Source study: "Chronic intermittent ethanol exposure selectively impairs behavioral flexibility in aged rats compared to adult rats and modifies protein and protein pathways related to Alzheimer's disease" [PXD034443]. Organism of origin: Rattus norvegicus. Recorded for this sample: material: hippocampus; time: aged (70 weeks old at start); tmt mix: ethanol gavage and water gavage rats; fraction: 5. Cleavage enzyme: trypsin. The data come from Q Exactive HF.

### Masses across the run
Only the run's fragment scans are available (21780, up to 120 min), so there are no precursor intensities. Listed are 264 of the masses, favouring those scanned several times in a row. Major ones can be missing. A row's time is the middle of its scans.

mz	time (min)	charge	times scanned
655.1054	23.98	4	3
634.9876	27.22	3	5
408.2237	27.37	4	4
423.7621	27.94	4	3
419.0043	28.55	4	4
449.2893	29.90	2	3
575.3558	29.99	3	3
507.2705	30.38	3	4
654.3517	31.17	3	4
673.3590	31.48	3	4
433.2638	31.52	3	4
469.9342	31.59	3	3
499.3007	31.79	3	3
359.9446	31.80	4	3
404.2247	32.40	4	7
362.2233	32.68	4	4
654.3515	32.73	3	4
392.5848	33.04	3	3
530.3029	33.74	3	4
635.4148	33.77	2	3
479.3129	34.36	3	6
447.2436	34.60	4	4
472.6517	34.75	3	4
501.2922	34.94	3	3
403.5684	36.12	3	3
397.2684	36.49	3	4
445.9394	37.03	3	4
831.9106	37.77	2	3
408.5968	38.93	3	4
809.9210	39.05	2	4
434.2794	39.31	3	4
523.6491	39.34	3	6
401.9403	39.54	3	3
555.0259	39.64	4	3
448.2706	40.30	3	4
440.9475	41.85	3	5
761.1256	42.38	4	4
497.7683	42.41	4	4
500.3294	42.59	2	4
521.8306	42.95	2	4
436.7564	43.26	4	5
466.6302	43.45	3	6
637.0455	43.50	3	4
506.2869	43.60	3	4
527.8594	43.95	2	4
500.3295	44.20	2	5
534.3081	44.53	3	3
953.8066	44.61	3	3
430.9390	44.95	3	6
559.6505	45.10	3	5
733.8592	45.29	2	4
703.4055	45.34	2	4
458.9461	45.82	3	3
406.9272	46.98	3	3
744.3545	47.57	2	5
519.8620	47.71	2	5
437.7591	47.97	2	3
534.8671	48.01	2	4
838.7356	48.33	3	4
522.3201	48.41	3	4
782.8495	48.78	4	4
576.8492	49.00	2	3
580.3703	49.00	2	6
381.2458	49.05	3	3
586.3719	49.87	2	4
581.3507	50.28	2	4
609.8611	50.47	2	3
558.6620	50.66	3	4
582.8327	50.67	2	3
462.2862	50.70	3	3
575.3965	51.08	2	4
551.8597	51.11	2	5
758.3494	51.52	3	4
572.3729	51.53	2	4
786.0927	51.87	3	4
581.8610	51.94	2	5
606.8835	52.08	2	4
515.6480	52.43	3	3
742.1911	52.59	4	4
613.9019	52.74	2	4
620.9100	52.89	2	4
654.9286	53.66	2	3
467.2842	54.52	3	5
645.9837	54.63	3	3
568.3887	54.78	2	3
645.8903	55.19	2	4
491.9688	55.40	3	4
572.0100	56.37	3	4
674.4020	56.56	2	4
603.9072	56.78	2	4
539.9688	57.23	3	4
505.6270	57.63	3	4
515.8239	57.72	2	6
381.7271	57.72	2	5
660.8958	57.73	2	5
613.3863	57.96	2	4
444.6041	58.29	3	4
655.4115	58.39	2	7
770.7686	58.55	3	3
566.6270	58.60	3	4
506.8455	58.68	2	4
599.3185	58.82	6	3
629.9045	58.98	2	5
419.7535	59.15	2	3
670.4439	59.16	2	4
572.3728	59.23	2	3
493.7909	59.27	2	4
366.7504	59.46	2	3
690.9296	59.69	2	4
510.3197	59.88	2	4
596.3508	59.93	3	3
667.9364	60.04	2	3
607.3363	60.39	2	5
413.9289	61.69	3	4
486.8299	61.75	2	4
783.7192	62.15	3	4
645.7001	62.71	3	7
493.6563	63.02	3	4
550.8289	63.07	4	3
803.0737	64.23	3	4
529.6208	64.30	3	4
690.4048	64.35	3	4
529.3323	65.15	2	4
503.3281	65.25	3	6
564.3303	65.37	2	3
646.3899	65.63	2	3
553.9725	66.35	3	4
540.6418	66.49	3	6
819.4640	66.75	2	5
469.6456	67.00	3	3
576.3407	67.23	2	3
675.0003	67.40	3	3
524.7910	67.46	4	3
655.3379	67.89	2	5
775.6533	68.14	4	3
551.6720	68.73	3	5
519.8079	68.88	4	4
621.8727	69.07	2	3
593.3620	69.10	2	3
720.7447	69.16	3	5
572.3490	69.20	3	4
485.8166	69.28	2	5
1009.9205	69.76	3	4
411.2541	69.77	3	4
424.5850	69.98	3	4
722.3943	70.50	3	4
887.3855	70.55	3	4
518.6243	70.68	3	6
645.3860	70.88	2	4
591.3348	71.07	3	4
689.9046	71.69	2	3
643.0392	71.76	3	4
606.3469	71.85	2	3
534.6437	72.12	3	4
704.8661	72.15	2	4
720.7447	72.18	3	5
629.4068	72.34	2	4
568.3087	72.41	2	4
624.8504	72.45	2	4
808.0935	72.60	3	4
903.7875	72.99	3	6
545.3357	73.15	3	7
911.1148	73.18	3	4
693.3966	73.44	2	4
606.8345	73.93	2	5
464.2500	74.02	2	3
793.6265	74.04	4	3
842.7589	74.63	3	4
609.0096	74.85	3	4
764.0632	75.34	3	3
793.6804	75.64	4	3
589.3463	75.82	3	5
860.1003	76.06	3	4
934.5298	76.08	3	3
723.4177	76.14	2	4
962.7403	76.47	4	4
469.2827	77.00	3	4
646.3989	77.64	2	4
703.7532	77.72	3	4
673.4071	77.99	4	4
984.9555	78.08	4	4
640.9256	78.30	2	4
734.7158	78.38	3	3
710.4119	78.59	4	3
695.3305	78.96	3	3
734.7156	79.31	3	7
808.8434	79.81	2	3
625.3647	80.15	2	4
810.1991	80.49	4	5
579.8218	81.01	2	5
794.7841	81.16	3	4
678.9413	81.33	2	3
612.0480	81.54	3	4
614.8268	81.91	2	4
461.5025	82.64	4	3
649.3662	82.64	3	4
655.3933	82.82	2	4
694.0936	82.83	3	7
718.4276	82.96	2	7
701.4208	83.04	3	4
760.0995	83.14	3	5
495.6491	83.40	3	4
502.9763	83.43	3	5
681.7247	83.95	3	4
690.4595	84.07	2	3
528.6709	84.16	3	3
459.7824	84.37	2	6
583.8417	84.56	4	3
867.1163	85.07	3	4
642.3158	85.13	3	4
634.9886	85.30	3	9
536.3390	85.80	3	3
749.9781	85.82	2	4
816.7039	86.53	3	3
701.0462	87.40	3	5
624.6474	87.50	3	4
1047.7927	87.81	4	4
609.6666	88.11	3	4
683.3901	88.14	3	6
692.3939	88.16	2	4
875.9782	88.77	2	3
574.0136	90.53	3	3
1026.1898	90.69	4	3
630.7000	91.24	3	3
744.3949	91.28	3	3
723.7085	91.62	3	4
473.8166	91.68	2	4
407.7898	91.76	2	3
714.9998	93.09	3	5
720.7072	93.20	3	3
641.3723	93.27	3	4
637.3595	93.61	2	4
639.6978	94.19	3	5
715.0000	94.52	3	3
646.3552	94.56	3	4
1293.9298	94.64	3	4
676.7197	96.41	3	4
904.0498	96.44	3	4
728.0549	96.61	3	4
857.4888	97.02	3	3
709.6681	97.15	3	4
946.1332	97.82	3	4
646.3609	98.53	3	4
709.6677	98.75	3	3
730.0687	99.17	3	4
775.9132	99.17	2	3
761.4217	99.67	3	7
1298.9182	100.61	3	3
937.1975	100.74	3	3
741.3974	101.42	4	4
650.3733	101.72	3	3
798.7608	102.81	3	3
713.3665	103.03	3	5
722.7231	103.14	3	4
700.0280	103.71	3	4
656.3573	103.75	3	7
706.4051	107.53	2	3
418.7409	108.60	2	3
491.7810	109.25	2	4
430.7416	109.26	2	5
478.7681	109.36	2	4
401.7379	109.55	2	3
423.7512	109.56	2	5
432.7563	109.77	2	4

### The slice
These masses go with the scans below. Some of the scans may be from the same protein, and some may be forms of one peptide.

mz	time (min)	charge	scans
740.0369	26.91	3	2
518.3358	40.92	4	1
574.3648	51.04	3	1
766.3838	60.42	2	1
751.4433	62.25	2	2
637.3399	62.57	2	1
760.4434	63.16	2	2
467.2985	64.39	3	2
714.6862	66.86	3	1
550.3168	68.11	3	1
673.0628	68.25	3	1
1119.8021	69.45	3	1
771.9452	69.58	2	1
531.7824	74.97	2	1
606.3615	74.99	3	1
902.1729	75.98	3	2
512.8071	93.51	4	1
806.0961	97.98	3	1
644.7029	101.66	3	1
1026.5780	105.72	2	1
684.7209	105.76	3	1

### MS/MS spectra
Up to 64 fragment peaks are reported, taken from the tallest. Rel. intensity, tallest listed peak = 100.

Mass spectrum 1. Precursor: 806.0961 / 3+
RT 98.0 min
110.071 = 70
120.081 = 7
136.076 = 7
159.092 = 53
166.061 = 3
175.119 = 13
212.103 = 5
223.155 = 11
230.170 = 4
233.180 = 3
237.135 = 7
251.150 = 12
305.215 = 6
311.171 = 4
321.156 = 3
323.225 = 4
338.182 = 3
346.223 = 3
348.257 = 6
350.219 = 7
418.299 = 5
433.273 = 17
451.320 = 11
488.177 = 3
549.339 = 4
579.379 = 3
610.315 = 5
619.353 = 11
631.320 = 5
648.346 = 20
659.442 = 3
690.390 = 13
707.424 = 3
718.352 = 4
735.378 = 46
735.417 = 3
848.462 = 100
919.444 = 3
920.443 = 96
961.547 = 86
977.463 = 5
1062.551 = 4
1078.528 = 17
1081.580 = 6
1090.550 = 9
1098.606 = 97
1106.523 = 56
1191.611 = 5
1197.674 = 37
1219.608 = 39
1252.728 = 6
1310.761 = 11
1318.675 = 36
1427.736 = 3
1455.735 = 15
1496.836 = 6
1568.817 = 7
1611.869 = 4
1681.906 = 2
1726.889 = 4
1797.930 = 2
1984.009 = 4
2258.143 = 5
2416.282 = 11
Sequence: [TMTpro]-QWADDWLVHLISPNVYR
Chance of being right: 0.99
Annotation:
110.071 immonium H
136.076 immonium Y
159.092 immonium W
175.119 y1
212.103 int(PN)
223.155 int(HL-CO)
237.135 int(VH)
251.150 int(HL)
305.215 intact tag
311.171 int(PNV)
321.156 y2-NH3
338.182 y2
350.219 int(LVH)
433.273 b1
488.177 int(WADD)
619.353 b2
631.320 y5-NH3
648.346 y5
690.390 b3
718.352 y6-NH3
735.378 y6
848.462 y7
920.443 b5
961.547 y8
1078.528 a6
1081.580 y9-NH3
1098.606 y9
1106.523 b6
1191.611 a7
1197.674 y10
1219.608 b7
1310.761 y11
1318.675 b8
1427.736 a9
1455.735 b9
1496.836 y12
1568.817 b10
1611.869 y13
1681.906 b11
1726.889 y14
1797.930 y15
1984.009 y16
2416.282 parent

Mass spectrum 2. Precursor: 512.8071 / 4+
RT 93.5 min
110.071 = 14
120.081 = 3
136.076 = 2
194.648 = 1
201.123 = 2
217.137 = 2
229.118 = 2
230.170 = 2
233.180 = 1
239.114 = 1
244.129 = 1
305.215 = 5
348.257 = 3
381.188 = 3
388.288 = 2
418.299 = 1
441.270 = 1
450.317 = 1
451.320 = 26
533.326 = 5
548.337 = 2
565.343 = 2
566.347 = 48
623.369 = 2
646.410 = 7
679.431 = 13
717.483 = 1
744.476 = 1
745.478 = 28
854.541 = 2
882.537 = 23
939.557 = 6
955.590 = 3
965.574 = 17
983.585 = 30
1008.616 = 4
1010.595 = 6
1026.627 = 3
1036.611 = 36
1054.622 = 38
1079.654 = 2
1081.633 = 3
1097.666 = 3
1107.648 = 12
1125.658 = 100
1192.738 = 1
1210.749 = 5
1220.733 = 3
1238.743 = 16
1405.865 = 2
Sequence: [TMTpro]-LDLVHTAALMLDK[TMTpro]
Chance of being right: 0.99
Annotation:
110.071 immonium H
201.123 int(DL-CO)
229.118 int(DL)
239.114 int(HT)
244.129 int(TAA)
305.215 intact tag
381.188 int(HTAA)
418.299 b1
451.320 y1
533.326 b2
548.337 y2-H2O
566.347 y2
646.410 b3
679.431 y3
717.483 a4
745.478 b4
854.541 a5
882.537 b5
955.590 a6
965.574 b6-H2O
983.585 b6
1026.627 a7
1036.611 b7-H2O
1054.622 b7
1097.666 a8
1107.648 b8-H2O
1125.658 b8
1210.749 a9
1220.733 b9-H2O
1238.743 b9

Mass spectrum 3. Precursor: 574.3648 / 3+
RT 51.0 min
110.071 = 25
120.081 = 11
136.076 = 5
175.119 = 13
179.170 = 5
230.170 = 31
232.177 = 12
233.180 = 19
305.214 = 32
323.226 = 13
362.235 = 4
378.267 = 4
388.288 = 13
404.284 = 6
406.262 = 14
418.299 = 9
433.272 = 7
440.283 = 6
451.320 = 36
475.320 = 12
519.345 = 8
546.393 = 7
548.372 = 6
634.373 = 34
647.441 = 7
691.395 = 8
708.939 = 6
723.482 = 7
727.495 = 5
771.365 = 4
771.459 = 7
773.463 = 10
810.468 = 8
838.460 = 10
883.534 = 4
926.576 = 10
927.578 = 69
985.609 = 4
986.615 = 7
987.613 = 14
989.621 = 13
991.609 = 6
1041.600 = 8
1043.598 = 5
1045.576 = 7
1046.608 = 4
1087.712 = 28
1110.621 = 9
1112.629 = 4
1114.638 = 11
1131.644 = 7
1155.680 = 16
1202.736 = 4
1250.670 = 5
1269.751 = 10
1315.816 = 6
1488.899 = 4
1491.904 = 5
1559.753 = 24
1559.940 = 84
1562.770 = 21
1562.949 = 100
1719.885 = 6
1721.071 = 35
Sequence: [TMTpro]-TLDGFK[TMTpro]K[TMTpro]
Chance of being right: 0.99
Annotation:
120.081 immonium F
305.214 intact tag
378.267 a1
406.262 b1
451.320 y1
519.345 b2
634.373 b3
691.395 b4
810.468 a5
838.460 b5
1087.712 y4
1202.736 y5
1315.816 y6
1721.071 parent

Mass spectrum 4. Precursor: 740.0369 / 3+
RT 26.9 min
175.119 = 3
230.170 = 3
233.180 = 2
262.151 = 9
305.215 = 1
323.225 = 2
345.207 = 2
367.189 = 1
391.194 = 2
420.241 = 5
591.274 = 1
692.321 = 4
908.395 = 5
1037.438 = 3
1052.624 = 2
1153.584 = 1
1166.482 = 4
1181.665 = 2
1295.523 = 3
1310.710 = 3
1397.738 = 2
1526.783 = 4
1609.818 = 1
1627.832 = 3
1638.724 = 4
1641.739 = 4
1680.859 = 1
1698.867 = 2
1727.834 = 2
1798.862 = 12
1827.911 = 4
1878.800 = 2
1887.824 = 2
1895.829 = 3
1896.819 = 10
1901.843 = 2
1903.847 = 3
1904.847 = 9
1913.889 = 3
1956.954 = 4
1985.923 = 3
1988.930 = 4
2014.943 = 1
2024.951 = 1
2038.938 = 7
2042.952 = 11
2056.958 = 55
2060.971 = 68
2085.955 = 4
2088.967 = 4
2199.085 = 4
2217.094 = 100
Sequence: [TMTpro]-DAK[TMTpro]EEESETAEESR
Chance of being right: 0.99
Annotation:
175.119 y1
262.151 y2
305.215 intact tag
391.194 y3
420.241 b1
591.274 y5
692.321 y6
908.395 y8
1037.438 y9
1052.624 b4
1166.482 y10
1181.665 b5
1295.523 y11
1310.710 b6
1397.738 b7
1526.783 b8
1609.818 b9-H2O
1627.832 b9
1680.859 b10-H2O
1698.867 b10
1727.834 y12
1798.862 y13
1827.911 b11
1956.954 b12

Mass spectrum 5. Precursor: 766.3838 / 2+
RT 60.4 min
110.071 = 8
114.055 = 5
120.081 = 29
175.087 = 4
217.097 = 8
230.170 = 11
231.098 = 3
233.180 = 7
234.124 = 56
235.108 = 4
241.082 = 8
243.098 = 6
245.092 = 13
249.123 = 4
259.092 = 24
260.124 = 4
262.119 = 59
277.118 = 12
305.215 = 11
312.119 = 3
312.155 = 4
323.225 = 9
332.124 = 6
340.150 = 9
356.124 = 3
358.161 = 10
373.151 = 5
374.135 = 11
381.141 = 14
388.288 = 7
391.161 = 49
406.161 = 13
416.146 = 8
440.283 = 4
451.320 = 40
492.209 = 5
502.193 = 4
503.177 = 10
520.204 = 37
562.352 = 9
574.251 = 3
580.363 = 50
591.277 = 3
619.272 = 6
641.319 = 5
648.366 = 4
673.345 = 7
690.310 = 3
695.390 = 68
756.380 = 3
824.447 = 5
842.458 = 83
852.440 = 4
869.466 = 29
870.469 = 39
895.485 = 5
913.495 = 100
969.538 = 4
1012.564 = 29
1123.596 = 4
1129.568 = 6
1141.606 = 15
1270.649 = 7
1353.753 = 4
Sequence: NFEEVAFDEK[TMTpro]
Chance of being right: 0.99
Annotation:
120.081 immonium F
231.098 int(EE-CO)
234.124 a2
241.082 int(EE-H2O)
245.092 b2-NH3
249.123 int(FE-CO)
259.092 int(EE)
262.119 b2
277.118 int(FE)
305.215 intact tag
340.150 int(EEV-H2O)
358.161 int(EEV)
373.151 b3-H2O
374.135 b3-NH3
391.161 b3
406.161 int(FEE)
451.320 y1
492.209 a4
502.193 b4-H2O
503.177 b4-NH3
520.204 b4
562.352 y2-H2O
580.363 y2
591.277 a5
619.272 b5
690.310 b6
695.390 y3
824.447 y4-H2O
842.458 y4
895.485 y5-H2O
913.495 y5
1012.564 y6
1123.596 y7-H2O
1141.606 y7
1270.649 y8

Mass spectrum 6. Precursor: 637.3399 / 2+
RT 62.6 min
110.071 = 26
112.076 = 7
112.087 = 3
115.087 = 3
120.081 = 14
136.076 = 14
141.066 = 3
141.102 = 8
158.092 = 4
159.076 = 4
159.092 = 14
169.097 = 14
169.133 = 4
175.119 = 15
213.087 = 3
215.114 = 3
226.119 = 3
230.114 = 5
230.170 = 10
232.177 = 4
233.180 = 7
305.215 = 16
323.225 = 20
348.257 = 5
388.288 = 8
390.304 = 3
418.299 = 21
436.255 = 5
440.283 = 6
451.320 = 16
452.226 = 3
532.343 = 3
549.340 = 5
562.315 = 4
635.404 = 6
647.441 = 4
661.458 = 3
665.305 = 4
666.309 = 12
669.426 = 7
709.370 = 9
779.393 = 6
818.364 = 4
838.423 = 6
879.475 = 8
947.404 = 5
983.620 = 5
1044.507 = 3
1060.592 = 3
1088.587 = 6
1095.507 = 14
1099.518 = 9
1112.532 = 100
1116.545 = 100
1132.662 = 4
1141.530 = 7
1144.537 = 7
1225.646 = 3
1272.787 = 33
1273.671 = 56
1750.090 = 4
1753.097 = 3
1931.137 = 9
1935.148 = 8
Sequence: [TMTpro]-MLC[Carbamidomethyl]IGYGR
Chance of being right: 0.85
Annotation:
112.087 immonium R-NH3
136.076 immonium Y
158.092 y1-NH3
175.119 y1
215.114 y2-NH3
305.215 intact tag
436.255 b1
452.226 y4
549.340 b2
709.370 b3
838.423 y7
879.475 b5
1273.671 parent

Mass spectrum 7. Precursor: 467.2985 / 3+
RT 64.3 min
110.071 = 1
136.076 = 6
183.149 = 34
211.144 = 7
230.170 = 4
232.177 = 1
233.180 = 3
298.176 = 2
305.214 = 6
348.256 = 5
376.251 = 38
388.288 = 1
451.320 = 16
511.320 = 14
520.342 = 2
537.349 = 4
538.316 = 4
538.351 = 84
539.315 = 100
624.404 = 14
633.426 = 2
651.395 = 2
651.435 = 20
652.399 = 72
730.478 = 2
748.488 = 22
Sequence: [TMTpro]-AYIPISK[TMTpro]
Chance of being right: 0.99
Annotation:
136.076 immonium Y
183.149 int(IP-CO)
211.144 int(IP)
298.176 int(PIS)
305.214 intact tag
348.256 a1
376.251 b1
451.320 y1
511.320 a2
520.342 y2-H2O
538.351 y2
539.315 b2
624.404 a3
633.426 y3-H2O
651.435 y3
652.399 b3
730.478 y4-H2O
748.488 y4

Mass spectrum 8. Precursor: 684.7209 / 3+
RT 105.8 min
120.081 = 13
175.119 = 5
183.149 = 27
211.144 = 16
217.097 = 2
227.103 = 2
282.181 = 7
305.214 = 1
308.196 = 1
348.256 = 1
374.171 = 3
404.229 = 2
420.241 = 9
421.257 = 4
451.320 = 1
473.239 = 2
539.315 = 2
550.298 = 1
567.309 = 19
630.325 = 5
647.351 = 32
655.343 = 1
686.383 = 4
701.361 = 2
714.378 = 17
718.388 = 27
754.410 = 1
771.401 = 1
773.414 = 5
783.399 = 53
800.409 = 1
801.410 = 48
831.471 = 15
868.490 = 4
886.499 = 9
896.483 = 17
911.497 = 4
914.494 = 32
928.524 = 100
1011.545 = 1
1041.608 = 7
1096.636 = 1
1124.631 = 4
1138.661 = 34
Sequence: [TMTpro]-DFFSLPLPLAPEFVR
Chance of being right: 0.99
Annotation:
120.081 immonium F
175.119 y1
183.149 int(LP-CO)
211.144 int(LP)
227.103 int(PE)
282.181 int(PLA)
305.214 intact tag
308.196 int(PLP)
374.171 int(PEF)
404.229 y3-NH3
420.241 b1
421.257 y3
473.239 int(PEFV)
539.315 a2
550.298 y4
567.309 b2
630.325 y5-NH3
647.351 y5
655.343 int(PLAPEF)
686.383 a3
701.361 y6-NH3
714.378 b3
718.388 y6
773.414 a4
783.399 b4-H2O
801.410 b4
831.471 y7
886.499 a5
896.483 b5-H2O
911.497 y8-NH3
914.494 b5
928.524 y8
1011.545 b6
1041.608 y9
1096.636 a7
1124.631 b7
1138.661 y10

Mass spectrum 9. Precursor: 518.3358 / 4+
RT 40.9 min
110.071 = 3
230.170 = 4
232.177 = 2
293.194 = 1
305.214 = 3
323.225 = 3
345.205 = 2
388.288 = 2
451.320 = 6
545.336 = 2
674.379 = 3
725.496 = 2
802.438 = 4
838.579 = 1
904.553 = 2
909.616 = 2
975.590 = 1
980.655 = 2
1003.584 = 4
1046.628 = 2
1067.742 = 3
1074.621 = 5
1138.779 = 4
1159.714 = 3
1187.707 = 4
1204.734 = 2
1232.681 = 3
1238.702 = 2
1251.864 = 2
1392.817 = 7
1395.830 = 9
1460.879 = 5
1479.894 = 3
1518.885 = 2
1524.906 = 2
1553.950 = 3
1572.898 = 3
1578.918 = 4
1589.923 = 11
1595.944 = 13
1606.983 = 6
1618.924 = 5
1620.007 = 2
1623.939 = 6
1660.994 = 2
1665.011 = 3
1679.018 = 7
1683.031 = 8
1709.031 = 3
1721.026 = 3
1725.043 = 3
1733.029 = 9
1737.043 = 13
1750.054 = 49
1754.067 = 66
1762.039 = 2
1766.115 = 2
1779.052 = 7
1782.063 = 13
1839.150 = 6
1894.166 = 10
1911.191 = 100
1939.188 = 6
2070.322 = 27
Sequence: [TMTpro]-TREQLAALK[TMTpro]K[TMTpro]
Chance of being right: 0.90
Annotation:
305.214 intact tag
451.320 y1
545.336 b2-NH3
674.379 b3-NH3
802.438 b4-NH3
975.590 a6
1003.584 b6
1046.628 a7
1067.742 y4
1074.621 b7
1138.779 y5
1159.714 a8
1187.707 b8
1251.864 y6
1620.007 b9
2070.322 parent

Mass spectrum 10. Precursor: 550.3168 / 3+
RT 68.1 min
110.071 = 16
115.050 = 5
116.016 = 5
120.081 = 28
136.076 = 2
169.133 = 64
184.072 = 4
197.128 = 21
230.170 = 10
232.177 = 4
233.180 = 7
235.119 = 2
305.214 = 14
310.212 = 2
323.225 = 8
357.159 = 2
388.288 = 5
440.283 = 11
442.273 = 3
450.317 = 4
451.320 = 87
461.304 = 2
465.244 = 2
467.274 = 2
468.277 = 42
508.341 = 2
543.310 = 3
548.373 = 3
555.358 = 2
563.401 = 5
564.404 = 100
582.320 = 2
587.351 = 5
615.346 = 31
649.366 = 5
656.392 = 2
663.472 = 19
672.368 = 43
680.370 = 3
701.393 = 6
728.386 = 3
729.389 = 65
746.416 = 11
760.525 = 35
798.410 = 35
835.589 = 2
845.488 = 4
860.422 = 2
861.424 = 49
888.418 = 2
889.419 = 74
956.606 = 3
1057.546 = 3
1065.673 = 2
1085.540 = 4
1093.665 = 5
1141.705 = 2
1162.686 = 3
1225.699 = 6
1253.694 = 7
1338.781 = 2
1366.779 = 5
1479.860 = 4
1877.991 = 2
Sequence: [TMTpro]-YFGGC[Carbamidomethyl]PVIK[TMTpro]
Chance of being right: 0.99
Annotation:
115.050 int(GG)
120.081 immonium F
136.076 immonium Y
169.133 int(PV-CO)
197.128 int(PV)
305.214 intact tag
310.212 int(PVI)
357.159 int(C[Carbamidomethyl]PV)
440.283 a1
451.320 y1
468.277 b1
564.404 y2
587.351 a2
615.346 b2
663.472 y3
672.368 b3
701.393 a4
729.389 b4
760.525 y4
861.424 a5
889.419 b5
1057.546 a7
1085.540 b7

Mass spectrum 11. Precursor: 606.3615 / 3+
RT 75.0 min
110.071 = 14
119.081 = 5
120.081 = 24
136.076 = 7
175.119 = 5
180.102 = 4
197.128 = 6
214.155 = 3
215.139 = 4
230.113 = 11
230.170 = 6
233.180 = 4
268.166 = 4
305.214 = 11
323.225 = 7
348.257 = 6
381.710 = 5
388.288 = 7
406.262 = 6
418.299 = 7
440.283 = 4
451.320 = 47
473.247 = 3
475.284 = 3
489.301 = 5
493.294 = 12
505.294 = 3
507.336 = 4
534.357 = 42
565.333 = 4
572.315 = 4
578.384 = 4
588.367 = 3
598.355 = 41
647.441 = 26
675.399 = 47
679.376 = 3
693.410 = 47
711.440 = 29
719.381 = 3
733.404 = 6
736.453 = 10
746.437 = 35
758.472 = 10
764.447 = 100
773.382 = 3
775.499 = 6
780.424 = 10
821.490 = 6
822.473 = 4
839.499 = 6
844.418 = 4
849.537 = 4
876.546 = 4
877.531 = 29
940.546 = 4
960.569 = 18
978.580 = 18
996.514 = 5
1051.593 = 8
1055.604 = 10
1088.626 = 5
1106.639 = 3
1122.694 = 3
Sequence: [TMTpro]-TSLSALTQLM[Oxidation]K[TMTpro]
Chance of being right: 0.99
Annotation:
197.128 int(LT-H2O)
215.139 int(LT)
230.113 int(TQ)
305.214 intact tag
406.262 b1
451.320 y1
475.284 b2-H2O
493.294 b2
534.357 y2-CH4SO
578.384 a3
588.367 b3-H2O
598.355 y2
647.441 y3-CH4SO
675.399 b4-H2O
693.410 b4
711.440 y3
736.453 a5
746.437 b5-H2O
764.447 b5
775.499 y4-CH4SO
821.490 y4-H2O
822.473 y4-NH3
839.499 y4
849.537 a6
876.546 y5-CH4SO
877.531 b6
940.546 y5
960.569 b7-H2O
978.580 b7
1088.626 b8-H2O
1106.639 b8

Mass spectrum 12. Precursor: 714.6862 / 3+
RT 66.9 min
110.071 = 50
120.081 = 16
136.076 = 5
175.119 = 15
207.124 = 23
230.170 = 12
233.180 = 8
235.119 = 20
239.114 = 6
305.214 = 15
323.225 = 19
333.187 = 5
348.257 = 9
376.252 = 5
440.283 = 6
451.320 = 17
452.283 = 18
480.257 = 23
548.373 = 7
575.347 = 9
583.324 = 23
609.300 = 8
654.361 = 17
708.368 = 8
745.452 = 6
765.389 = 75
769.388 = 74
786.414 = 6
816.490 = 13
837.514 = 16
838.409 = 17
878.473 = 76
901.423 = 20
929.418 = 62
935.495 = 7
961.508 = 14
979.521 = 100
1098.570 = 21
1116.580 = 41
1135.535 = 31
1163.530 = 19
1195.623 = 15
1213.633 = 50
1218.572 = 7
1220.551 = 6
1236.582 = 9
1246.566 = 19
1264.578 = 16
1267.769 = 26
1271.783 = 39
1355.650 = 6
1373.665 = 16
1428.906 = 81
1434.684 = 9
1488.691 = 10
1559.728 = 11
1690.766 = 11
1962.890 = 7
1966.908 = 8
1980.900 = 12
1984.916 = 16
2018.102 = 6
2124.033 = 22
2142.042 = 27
Sequence: [TMTpro]-FMADC[Carbamidomethyl]PHTIGVEFGTR
Chance of being right: 0.99
Annotation:
110.071 immonium H
120.081 immonium F
175.119 y1
207.124 int(PH-CO)
235.119 int(PH)
239.114 int(HT)
305.214 intact tag
333.187 y3
452.283 b1
480.257 y4
583.324 b2
609.300 y5
654.361 b3
708.368 y6
765.389 y7
769.388 b4
878.473 y8
901.423 a5
929.418 b5
961.508 y9-H2O
979.521 y9
1098.570 y10-H2O
1116.580 y10
1135.535 a7
1163.530 b7
1195.623 y11-H2O
1213.633 y11
1236.582 a8
1246.566 b8-H2O
1264.578 b8
1355.650 y12-H2O
1373.665 y12
1434.684 b10
1488.691 y13
1559.728 y14
1690.766 y15
2142.042 parent

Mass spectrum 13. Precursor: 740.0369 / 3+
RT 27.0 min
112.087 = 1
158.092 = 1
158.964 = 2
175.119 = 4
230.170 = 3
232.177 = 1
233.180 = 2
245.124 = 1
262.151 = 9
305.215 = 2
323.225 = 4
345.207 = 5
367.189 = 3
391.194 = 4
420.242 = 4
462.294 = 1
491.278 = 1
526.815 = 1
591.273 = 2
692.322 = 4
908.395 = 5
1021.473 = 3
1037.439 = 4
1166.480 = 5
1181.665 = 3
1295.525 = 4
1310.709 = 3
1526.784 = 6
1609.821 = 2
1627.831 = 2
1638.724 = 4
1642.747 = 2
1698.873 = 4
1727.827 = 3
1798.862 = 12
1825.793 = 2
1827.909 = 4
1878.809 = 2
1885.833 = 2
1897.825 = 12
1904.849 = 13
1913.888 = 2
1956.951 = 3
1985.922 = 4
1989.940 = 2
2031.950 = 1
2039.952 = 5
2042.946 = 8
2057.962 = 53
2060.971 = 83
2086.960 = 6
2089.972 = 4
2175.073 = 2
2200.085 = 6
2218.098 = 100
Same precursor as scan 4 and at about the same time. Shared peaks include scan 4's y5, y6, y8, y9, y10, y11, y12 and y13.
Sequence: [TMTpro]-DAK[TMTpro]EEESETAEESR
Chance of being right: 0.99
Annotation:
112.087 immonium R-NH3
158.092 y1-NH3
175.119 y1
245.124 y2-NH3
262.151 y2
305.215 intact tag
391.194 y3
420.242 b1
462.294 b3^2
491.278 b2
526.815 b4^2
591.273 y5
692.322 y6
908.395 y8
1037.439 y9
1166.480 y10
1181.665 b5
1295.525 y11
1310.709 b6
1526.784 b8
1609.821 b9-H2O
1627.831 b9
1698.873 b10
1727.827 y12
1798.862 y13
1827.909 b11
1956.951 b12
2218.098 parent

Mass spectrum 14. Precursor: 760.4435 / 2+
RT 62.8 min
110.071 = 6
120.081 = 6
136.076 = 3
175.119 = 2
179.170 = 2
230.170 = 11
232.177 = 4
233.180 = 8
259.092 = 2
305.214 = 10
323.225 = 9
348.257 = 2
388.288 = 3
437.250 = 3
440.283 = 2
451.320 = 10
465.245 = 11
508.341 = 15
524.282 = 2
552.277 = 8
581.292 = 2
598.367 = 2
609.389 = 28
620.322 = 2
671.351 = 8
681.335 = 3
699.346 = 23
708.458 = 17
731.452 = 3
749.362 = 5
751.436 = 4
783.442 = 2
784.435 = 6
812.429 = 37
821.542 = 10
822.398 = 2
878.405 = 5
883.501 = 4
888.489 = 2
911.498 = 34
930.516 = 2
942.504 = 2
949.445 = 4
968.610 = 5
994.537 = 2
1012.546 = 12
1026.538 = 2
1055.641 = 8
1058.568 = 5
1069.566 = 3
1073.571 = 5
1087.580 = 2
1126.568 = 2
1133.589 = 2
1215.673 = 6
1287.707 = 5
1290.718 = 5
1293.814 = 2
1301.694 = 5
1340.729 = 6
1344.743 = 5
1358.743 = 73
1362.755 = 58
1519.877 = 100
Sequence: [TMTpro]-C[Carbamidomethyl]SFLVTGK[TMTpro]
Chance of being right: 0.99
Annotation:
120.081 immonium F
305.214 intact tag
437.250 a1
451.320 y1
465.245 b1
508.341 y2
524.282 a2
552.277 b2
609.389 y3
671.351 a3
681.335 b3-H2O
699.346 b3
708.458 y4
751.436 parent-H2O^2
784.435 a4
812.429 b4
821.542 y5
883.501 a5
911.498 b5
968.610 y6
994.537 b6-H2O
1012.546 b6
1055.641 y7
1069.566 b7
1519.877 parent

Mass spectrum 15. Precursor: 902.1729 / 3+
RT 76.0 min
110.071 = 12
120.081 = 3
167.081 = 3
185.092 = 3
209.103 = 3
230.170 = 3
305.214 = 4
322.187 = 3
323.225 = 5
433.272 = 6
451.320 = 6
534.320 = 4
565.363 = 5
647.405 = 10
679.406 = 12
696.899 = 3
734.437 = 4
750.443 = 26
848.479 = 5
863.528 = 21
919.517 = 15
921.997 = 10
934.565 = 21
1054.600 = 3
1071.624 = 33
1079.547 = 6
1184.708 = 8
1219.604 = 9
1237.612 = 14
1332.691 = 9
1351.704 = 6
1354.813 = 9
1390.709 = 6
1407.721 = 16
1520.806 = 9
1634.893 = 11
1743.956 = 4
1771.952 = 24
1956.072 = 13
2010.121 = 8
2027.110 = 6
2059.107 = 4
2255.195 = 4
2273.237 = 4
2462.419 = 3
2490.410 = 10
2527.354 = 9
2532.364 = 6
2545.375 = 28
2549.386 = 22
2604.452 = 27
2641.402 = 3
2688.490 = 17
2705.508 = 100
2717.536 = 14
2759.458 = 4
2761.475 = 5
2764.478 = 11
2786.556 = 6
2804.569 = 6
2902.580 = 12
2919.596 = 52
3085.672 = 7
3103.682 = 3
Sequence: [TMTpro]-QTISNAC[Carbamidomethyl]GTIGLIHAIANNK[TMTpro]
Chance of being right: 0.99
Annotation:
110.071 immonium H
305.214 intact tag
322.187 int(IHA)
433.272 b1
451.320 y1
534.320 b2
565.363 y2
647.405 b3
679.406 y3
734.437 b4
750.443 y4
848.479 b5
863.528 y5
919.517 b6
934.565 y6
1054.600 y7-NH3
1071.624 y7
1079.547 b7
1184.708 y8
1219.604 b9-H2O
1237.612 b9
1332.691 b10-H2O
1354.813 y10
1407.721 b11
1520.806 b12
2255.195 y19-NH3

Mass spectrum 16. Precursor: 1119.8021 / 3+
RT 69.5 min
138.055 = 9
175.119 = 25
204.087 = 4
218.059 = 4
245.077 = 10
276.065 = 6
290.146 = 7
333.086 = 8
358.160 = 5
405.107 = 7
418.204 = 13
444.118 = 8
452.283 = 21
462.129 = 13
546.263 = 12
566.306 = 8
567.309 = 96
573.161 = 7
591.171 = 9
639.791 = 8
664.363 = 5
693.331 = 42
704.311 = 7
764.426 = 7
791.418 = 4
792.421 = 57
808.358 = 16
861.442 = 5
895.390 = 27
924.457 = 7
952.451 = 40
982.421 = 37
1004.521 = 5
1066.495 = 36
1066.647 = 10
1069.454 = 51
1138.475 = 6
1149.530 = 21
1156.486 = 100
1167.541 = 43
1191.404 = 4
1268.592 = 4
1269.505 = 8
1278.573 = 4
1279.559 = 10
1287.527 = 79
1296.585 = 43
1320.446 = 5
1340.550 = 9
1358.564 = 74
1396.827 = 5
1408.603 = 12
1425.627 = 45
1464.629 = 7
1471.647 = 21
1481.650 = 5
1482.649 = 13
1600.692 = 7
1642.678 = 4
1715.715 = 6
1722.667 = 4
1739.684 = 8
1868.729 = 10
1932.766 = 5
Sequence: [TMTpro]-FDPQC[Carbamidomethyl]NTEEGC[Carbamidomethyl]DELAMSSSSDFQQDR
Chance of being right: 0.99
Annotation:
175.119 y1
218.059 int(GC[Carbamidomethyl])
245.077 int(DE)
276.065 int(C[Carbamidomethyl]D)
290.146 y2
333.086 int(GC[Carbamidomethyl]D)
358.160 int(DEL)
405.107 int(C[Carbamidomethyl]DE)
418.204 y3
452.283 b1
462.129 int(EGC[Carbamidomethyl]D)
546.263 y4
567.309 b2
664.363 b3
693.331 y5
764.426 a4
792.421 b4
808.358 y6
895.390 y7
924.457 a5
952.451 b5
982.421 y8
1066.495 b6
1069.454 y9
1138.475 y10-H2O
1149.530 b7-H2O
1156.486 y10
1167.541 b7
1268.592 a8
1269.505 y11-H2O
1278.573 b8-H2O
1279.559 b8-NH3
1287.527 y11
1296.585 b8
1340.550 y12-H2O
1358.564 y12
1408.603 b9-NH3
1425.627 b9
1464.629 b10-H2O
1471.647 y13
1482.649 b10
1600.692 y14
1642.678 b11
1715.715 y15
1739.684 b12-H2O
1868.729 b13-H2O
1932.766 y17

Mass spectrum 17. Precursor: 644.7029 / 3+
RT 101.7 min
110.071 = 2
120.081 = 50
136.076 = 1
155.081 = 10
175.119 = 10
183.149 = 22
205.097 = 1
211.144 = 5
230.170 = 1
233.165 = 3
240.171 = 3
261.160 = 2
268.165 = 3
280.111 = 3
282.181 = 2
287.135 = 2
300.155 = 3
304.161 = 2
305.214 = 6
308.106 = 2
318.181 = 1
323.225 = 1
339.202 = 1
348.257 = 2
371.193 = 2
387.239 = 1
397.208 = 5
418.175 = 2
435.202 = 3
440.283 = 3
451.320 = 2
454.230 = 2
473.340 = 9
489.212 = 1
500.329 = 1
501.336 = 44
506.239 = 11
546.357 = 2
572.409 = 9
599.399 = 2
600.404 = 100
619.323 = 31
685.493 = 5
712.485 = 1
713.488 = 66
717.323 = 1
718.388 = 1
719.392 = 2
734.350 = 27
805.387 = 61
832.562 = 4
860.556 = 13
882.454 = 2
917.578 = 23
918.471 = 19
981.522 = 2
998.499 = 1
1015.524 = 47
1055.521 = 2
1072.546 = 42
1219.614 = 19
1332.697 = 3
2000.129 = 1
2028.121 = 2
Sequence: [TMTpro]-PVVLFGPIADIAMER
Chance of being right: 0.99
Annotation:
120.081 immonium F
155.081 int(GP)
175.119 y1
183.149 int(PI-CO)
205.097 int(FG)
211.144 int(PI)
233.165 int(LF-CO)
261.160 int(LF)
268.165 int(GPI)
282.181 int(PIA)
287.135 y2-NH3
300.155 int(IAD)
304.161 y2
305.214 intact tag
318.181 int(LFG)
339.202 int(GPIA)
371.193 int(ADIA)
397.208 int(PIAD)
418.175 y3-NH3
435.202 y3
473.340 a2
489.212 y4-NH3
501.336 b2
506.239 y4
572.409 a3
600.404 b3
619.323 y5
685.493 a4
713.488 b4
717.323 y6-NH3
734.350 y6
805.387 y7
832.562 a5
860.556 b5
917.578 b6
918.471 y8
998.499 y9-NH3
1015.524 y9
1055.521 y10-NH3
1072.546 y10
1219.614 y11
1332.697 y12

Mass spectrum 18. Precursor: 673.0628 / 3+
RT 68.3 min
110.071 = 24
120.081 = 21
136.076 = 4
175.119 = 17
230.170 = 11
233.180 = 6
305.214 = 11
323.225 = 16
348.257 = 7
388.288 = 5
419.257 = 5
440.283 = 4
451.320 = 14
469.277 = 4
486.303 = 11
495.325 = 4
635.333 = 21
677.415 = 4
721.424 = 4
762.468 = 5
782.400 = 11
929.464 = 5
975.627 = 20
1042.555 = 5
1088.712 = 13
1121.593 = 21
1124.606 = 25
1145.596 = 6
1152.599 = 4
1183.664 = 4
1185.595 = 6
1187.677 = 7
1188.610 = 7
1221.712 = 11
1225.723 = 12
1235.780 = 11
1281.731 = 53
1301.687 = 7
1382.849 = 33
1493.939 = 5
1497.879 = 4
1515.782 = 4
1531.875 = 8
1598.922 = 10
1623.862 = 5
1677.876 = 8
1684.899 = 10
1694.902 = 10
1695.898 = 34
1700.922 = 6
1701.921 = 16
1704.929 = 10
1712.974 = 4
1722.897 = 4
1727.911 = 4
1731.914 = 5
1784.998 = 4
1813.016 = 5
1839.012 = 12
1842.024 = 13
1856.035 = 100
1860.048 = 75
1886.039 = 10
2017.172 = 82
Sequence: [TMTpro]-NTDFFIGK[TMTpro]PTLR
Chance of being right: 0.99
Annotation:
120.081 immonium F
175.119 y1
305.214 intact tag
419.257 b1
469.277 y4-NH3
486.303 y4
635.333 b3
782.400 b4
929.464 b5
975.627 y6
1042.555 b6
1088.712 y7
1235.780 y8
1382.849 y9
1497.879 y10
1531.875 b8
1598.922 y11
2017.172 parent

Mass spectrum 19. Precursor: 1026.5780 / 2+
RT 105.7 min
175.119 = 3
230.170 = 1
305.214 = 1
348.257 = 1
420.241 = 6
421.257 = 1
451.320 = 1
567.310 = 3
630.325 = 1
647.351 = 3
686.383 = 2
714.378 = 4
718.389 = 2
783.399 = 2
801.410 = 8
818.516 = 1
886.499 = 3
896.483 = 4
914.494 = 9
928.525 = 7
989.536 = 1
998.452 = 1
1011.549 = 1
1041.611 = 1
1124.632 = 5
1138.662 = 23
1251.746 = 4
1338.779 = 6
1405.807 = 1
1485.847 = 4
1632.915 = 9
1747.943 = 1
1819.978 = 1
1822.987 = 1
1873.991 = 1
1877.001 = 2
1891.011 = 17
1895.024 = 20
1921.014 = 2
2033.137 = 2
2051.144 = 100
The same neutral mass as scan 8, at another charge and at about the same time. Recurring here: that scan's b7, y1, y3, y5, y6, y8, y9 and y10.
Sequence: [TMTpro]-DFFSLPLPLAPEFVR
Chance of being right: 0.99
Annotation:
175.119 y1
305.214 intact tag
420.241 b1
421.257 y3
567.310 b2
630.325 y5-NH3
647.351 y5
686.383 a3
714.378 b3
718.389 y6
783.399 b4-H2O
801.410 b4
886.499 a5
896.483 b5-H2O
914.494 b5
928.525 y8
1011.549 b6
1041.611 y9
1124.632 b7
1138.662 y10
1251.746 y11
1338.779 y12
1405.807 b10
1485.847 y13
1632.915 y14

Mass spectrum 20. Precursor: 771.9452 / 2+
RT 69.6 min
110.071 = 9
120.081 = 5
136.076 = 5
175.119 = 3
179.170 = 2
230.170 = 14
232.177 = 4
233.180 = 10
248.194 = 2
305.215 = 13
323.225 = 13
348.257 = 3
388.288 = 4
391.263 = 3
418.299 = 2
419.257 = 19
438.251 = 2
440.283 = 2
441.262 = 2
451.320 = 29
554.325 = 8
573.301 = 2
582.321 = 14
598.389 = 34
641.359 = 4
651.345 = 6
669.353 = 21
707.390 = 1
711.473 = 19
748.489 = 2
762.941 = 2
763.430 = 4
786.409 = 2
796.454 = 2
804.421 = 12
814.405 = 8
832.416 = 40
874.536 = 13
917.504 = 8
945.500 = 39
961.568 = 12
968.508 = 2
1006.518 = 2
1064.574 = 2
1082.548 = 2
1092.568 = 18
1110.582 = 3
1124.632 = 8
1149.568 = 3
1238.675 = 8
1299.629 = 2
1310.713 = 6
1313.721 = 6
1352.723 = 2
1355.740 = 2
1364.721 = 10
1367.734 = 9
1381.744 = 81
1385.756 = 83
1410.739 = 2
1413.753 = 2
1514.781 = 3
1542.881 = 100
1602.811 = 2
Sequence: [TMTpro]-NYSYIFK[TMTpro]
Chance of being right: 0.99
Annotation:
120.081 immonium F
136.076 immonium Y
305.215 intact tag
391.263 a1
419.257 b1
451.320 y1
554.325 a2
582.321 b2
598.389 y2
641.359 a3
651.345 b3-H2O
669.353 b3
711.473 y3
762.941 parent-H2O^2
763.430 parent-NH3^2
804.421 a4
814.405 b4-H2O
832.416 b4
874.536 y4
917.504 a5
945.500 b5
961.568 y5
1064.574 a6
1092.568 b6
1124.632 y6
1542.881 parent

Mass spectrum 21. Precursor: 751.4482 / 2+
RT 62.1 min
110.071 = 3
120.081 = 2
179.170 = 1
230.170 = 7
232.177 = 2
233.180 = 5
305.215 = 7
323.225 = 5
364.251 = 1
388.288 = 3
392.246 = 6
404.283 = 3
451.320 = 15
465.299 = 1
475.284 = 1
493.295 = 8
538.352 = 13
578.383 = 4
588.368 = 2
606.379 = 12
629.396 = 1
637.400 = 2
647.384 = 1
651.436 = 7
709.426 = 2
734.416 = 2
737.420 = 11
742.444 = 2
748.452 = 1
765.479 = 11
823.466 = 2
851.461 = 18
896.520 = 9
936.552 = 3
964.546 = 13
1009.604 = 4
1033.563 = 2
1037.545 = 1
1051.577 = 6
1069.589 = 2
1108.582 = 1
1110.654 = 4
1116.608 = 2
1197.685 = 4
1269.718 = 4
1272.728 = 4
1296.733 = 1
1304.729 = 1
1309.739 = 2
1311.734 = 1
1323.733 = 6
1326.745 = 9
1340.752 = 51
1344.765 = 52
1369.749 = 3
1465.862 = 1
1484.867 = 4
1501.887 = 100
Sequence: [TMTpro]-STLMNLSK[TMTpro]
Chance of being right: 0.99
Annotation:
305.215 intact tag
364.251 a1
392.246 b1
451.320 y1
465.299 a2
475.284 b2-H2O
493.295 b2
538.352 y2
578.383 a3
588.368 b3-H2O
606.379 b3
651.436 y3
709.426 a4
737.420 b4
742.444 parent-H2O^2
748.452 y4-NH3
765.479 y4
823.466 a5
851.461 b5
896.520 y5
936.552 a6
964.546 b6
1009.604 y6
1033.563 b7-H2O
1051.577 b7
1110.654 y7
1501.887 parent

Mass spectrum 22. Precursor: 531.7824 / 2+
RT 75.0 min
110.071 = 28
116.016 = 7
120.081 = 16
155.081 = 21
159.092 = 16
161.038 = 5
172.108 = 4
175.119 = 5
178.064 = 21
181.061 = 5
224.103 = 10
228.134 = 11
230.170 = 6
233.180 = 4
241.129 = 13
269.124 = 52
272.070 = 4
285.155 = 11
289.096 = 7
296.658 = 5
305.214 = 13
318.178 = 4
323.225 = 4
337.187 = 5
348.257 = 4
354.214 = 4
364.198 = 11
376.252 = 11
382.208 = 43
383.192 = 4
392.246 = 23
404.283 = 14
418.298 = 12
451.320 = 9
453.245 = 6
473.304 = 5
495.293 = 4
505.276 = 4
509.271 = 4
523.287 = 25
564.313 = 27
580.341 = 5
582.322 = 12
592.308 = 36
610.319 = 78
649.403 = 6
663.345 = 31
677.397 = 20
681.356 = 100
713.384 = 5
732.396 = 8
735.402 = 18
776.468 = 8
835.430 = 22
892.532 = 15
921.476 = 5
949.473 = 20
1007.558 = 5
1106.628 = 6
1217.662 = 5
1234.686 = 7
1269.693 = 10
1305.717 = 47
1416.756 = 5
Sequence: none found

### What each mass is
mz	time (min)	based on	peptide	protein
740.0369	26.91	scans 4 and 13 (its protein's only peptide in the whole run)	[TMTpro]-DAK[TMTpro]EEESETAEESR	Tmco4 (rests on one peptide)
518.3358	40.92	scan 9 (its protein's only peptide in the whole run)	[TMTpro]-TREQLAALK[TMTpro]K[TMTpro]	Atp5if1 (rests on one peptide)
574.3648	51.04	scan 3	[TMTpro]-TLDGFK[TMTpro]K[TMTpro]	P4hb
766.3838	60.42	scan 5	NFEEVAFDEK[TMTpro]	P4hb
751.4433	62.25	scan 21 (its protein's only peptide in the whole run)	[TMTpro]-STLMNLSK[TMTpro]	Ston2 (rests on one peptide)
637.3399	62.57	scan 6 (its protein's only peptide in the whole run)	[TMTpro]-MLC[Carbamidomethyl]IGYGR	Hcn4 (or a close relative) (rests on one peptide)
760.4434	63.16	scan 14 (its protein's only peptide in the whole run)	[TMTpro]-C[Carbamidomethyl]SFLVTGK[TMTpro]	Mdga2 (rests on one peptide)
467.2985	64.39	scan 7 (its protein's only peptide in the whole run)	[TMTpro]-AYIPISK[TMTpro]	Gpnmb (rests on one peptide)
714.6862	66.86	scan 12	[TMTpro]-FMADC[Carbamidomethyl]PHTIGVEFGTR	Rab14
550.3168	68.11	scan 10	[TMTpro]-YFGGC[Carbamidomethyl]PVIK[TMTpro]	Dhx30
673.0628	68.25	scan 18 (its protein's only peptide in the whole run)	[TMTpro]-NTDFFIGK[TMTpro]PTLR	Mgat5 (rests on one peptide)
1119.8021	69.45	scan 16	[TMTpro]-FDPQC[Carbamidomethyl]NTEEGC[Carbamidomethyl]DELAMSSSSDFQQDR	Zzef1
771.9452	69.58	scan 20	[TMTpro]-NYSYIFK[TMTpro]	Rab14
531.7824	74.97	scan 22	unassigned	-
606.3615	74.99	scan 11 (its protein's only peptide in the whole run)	[TMTpro]-TSLSALTQLM[Oxidation]K[TMTpro]	Stxbp3 (rests on one peptide)
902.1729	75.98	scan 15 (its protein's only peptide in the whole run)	[TMTpro]-QTISNAC[Carbamidomethyl]GTIGLIHAIANNK[TMTpro]	Uchl3 (rests on one peptide)
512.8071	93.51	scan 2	[TMTpro]-LDLVHTAALMLDK[TMTpro]	Snrnp200
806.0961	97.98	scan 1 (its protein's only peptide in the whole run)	[TMTpro]-QWADDWLVHLISPNVYR	Ptges2 (rests on one peptide)
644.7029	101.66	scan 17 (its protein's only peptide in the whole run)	[TMTpro]-PVVLFGPIADIAMER	Tjp2 (rests on one peptide)
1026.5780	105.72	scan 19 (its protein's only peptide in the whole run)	[TMTpro]-DFFSLPLPLAPEFVR	Brinp2 (rests on one peptide)
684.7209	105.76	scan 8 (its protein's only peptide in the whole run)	[TMTpro]-DFFSLPLPLAPEFVR	Brinp2 (rests on one peptide)

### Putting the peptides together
- Scans 3 and 5: 2 peptides of Protein disulfide-isomerase (P4hb, P04785). These scans cover residues 378-387 and 464-470 of its 509 residues.
- Scans 12 and 20: 2 peptides of Ras-related protein Rab-14 (Rab14, P61107). These scans cover residues 7-13 and 36-51 of its 215 residues.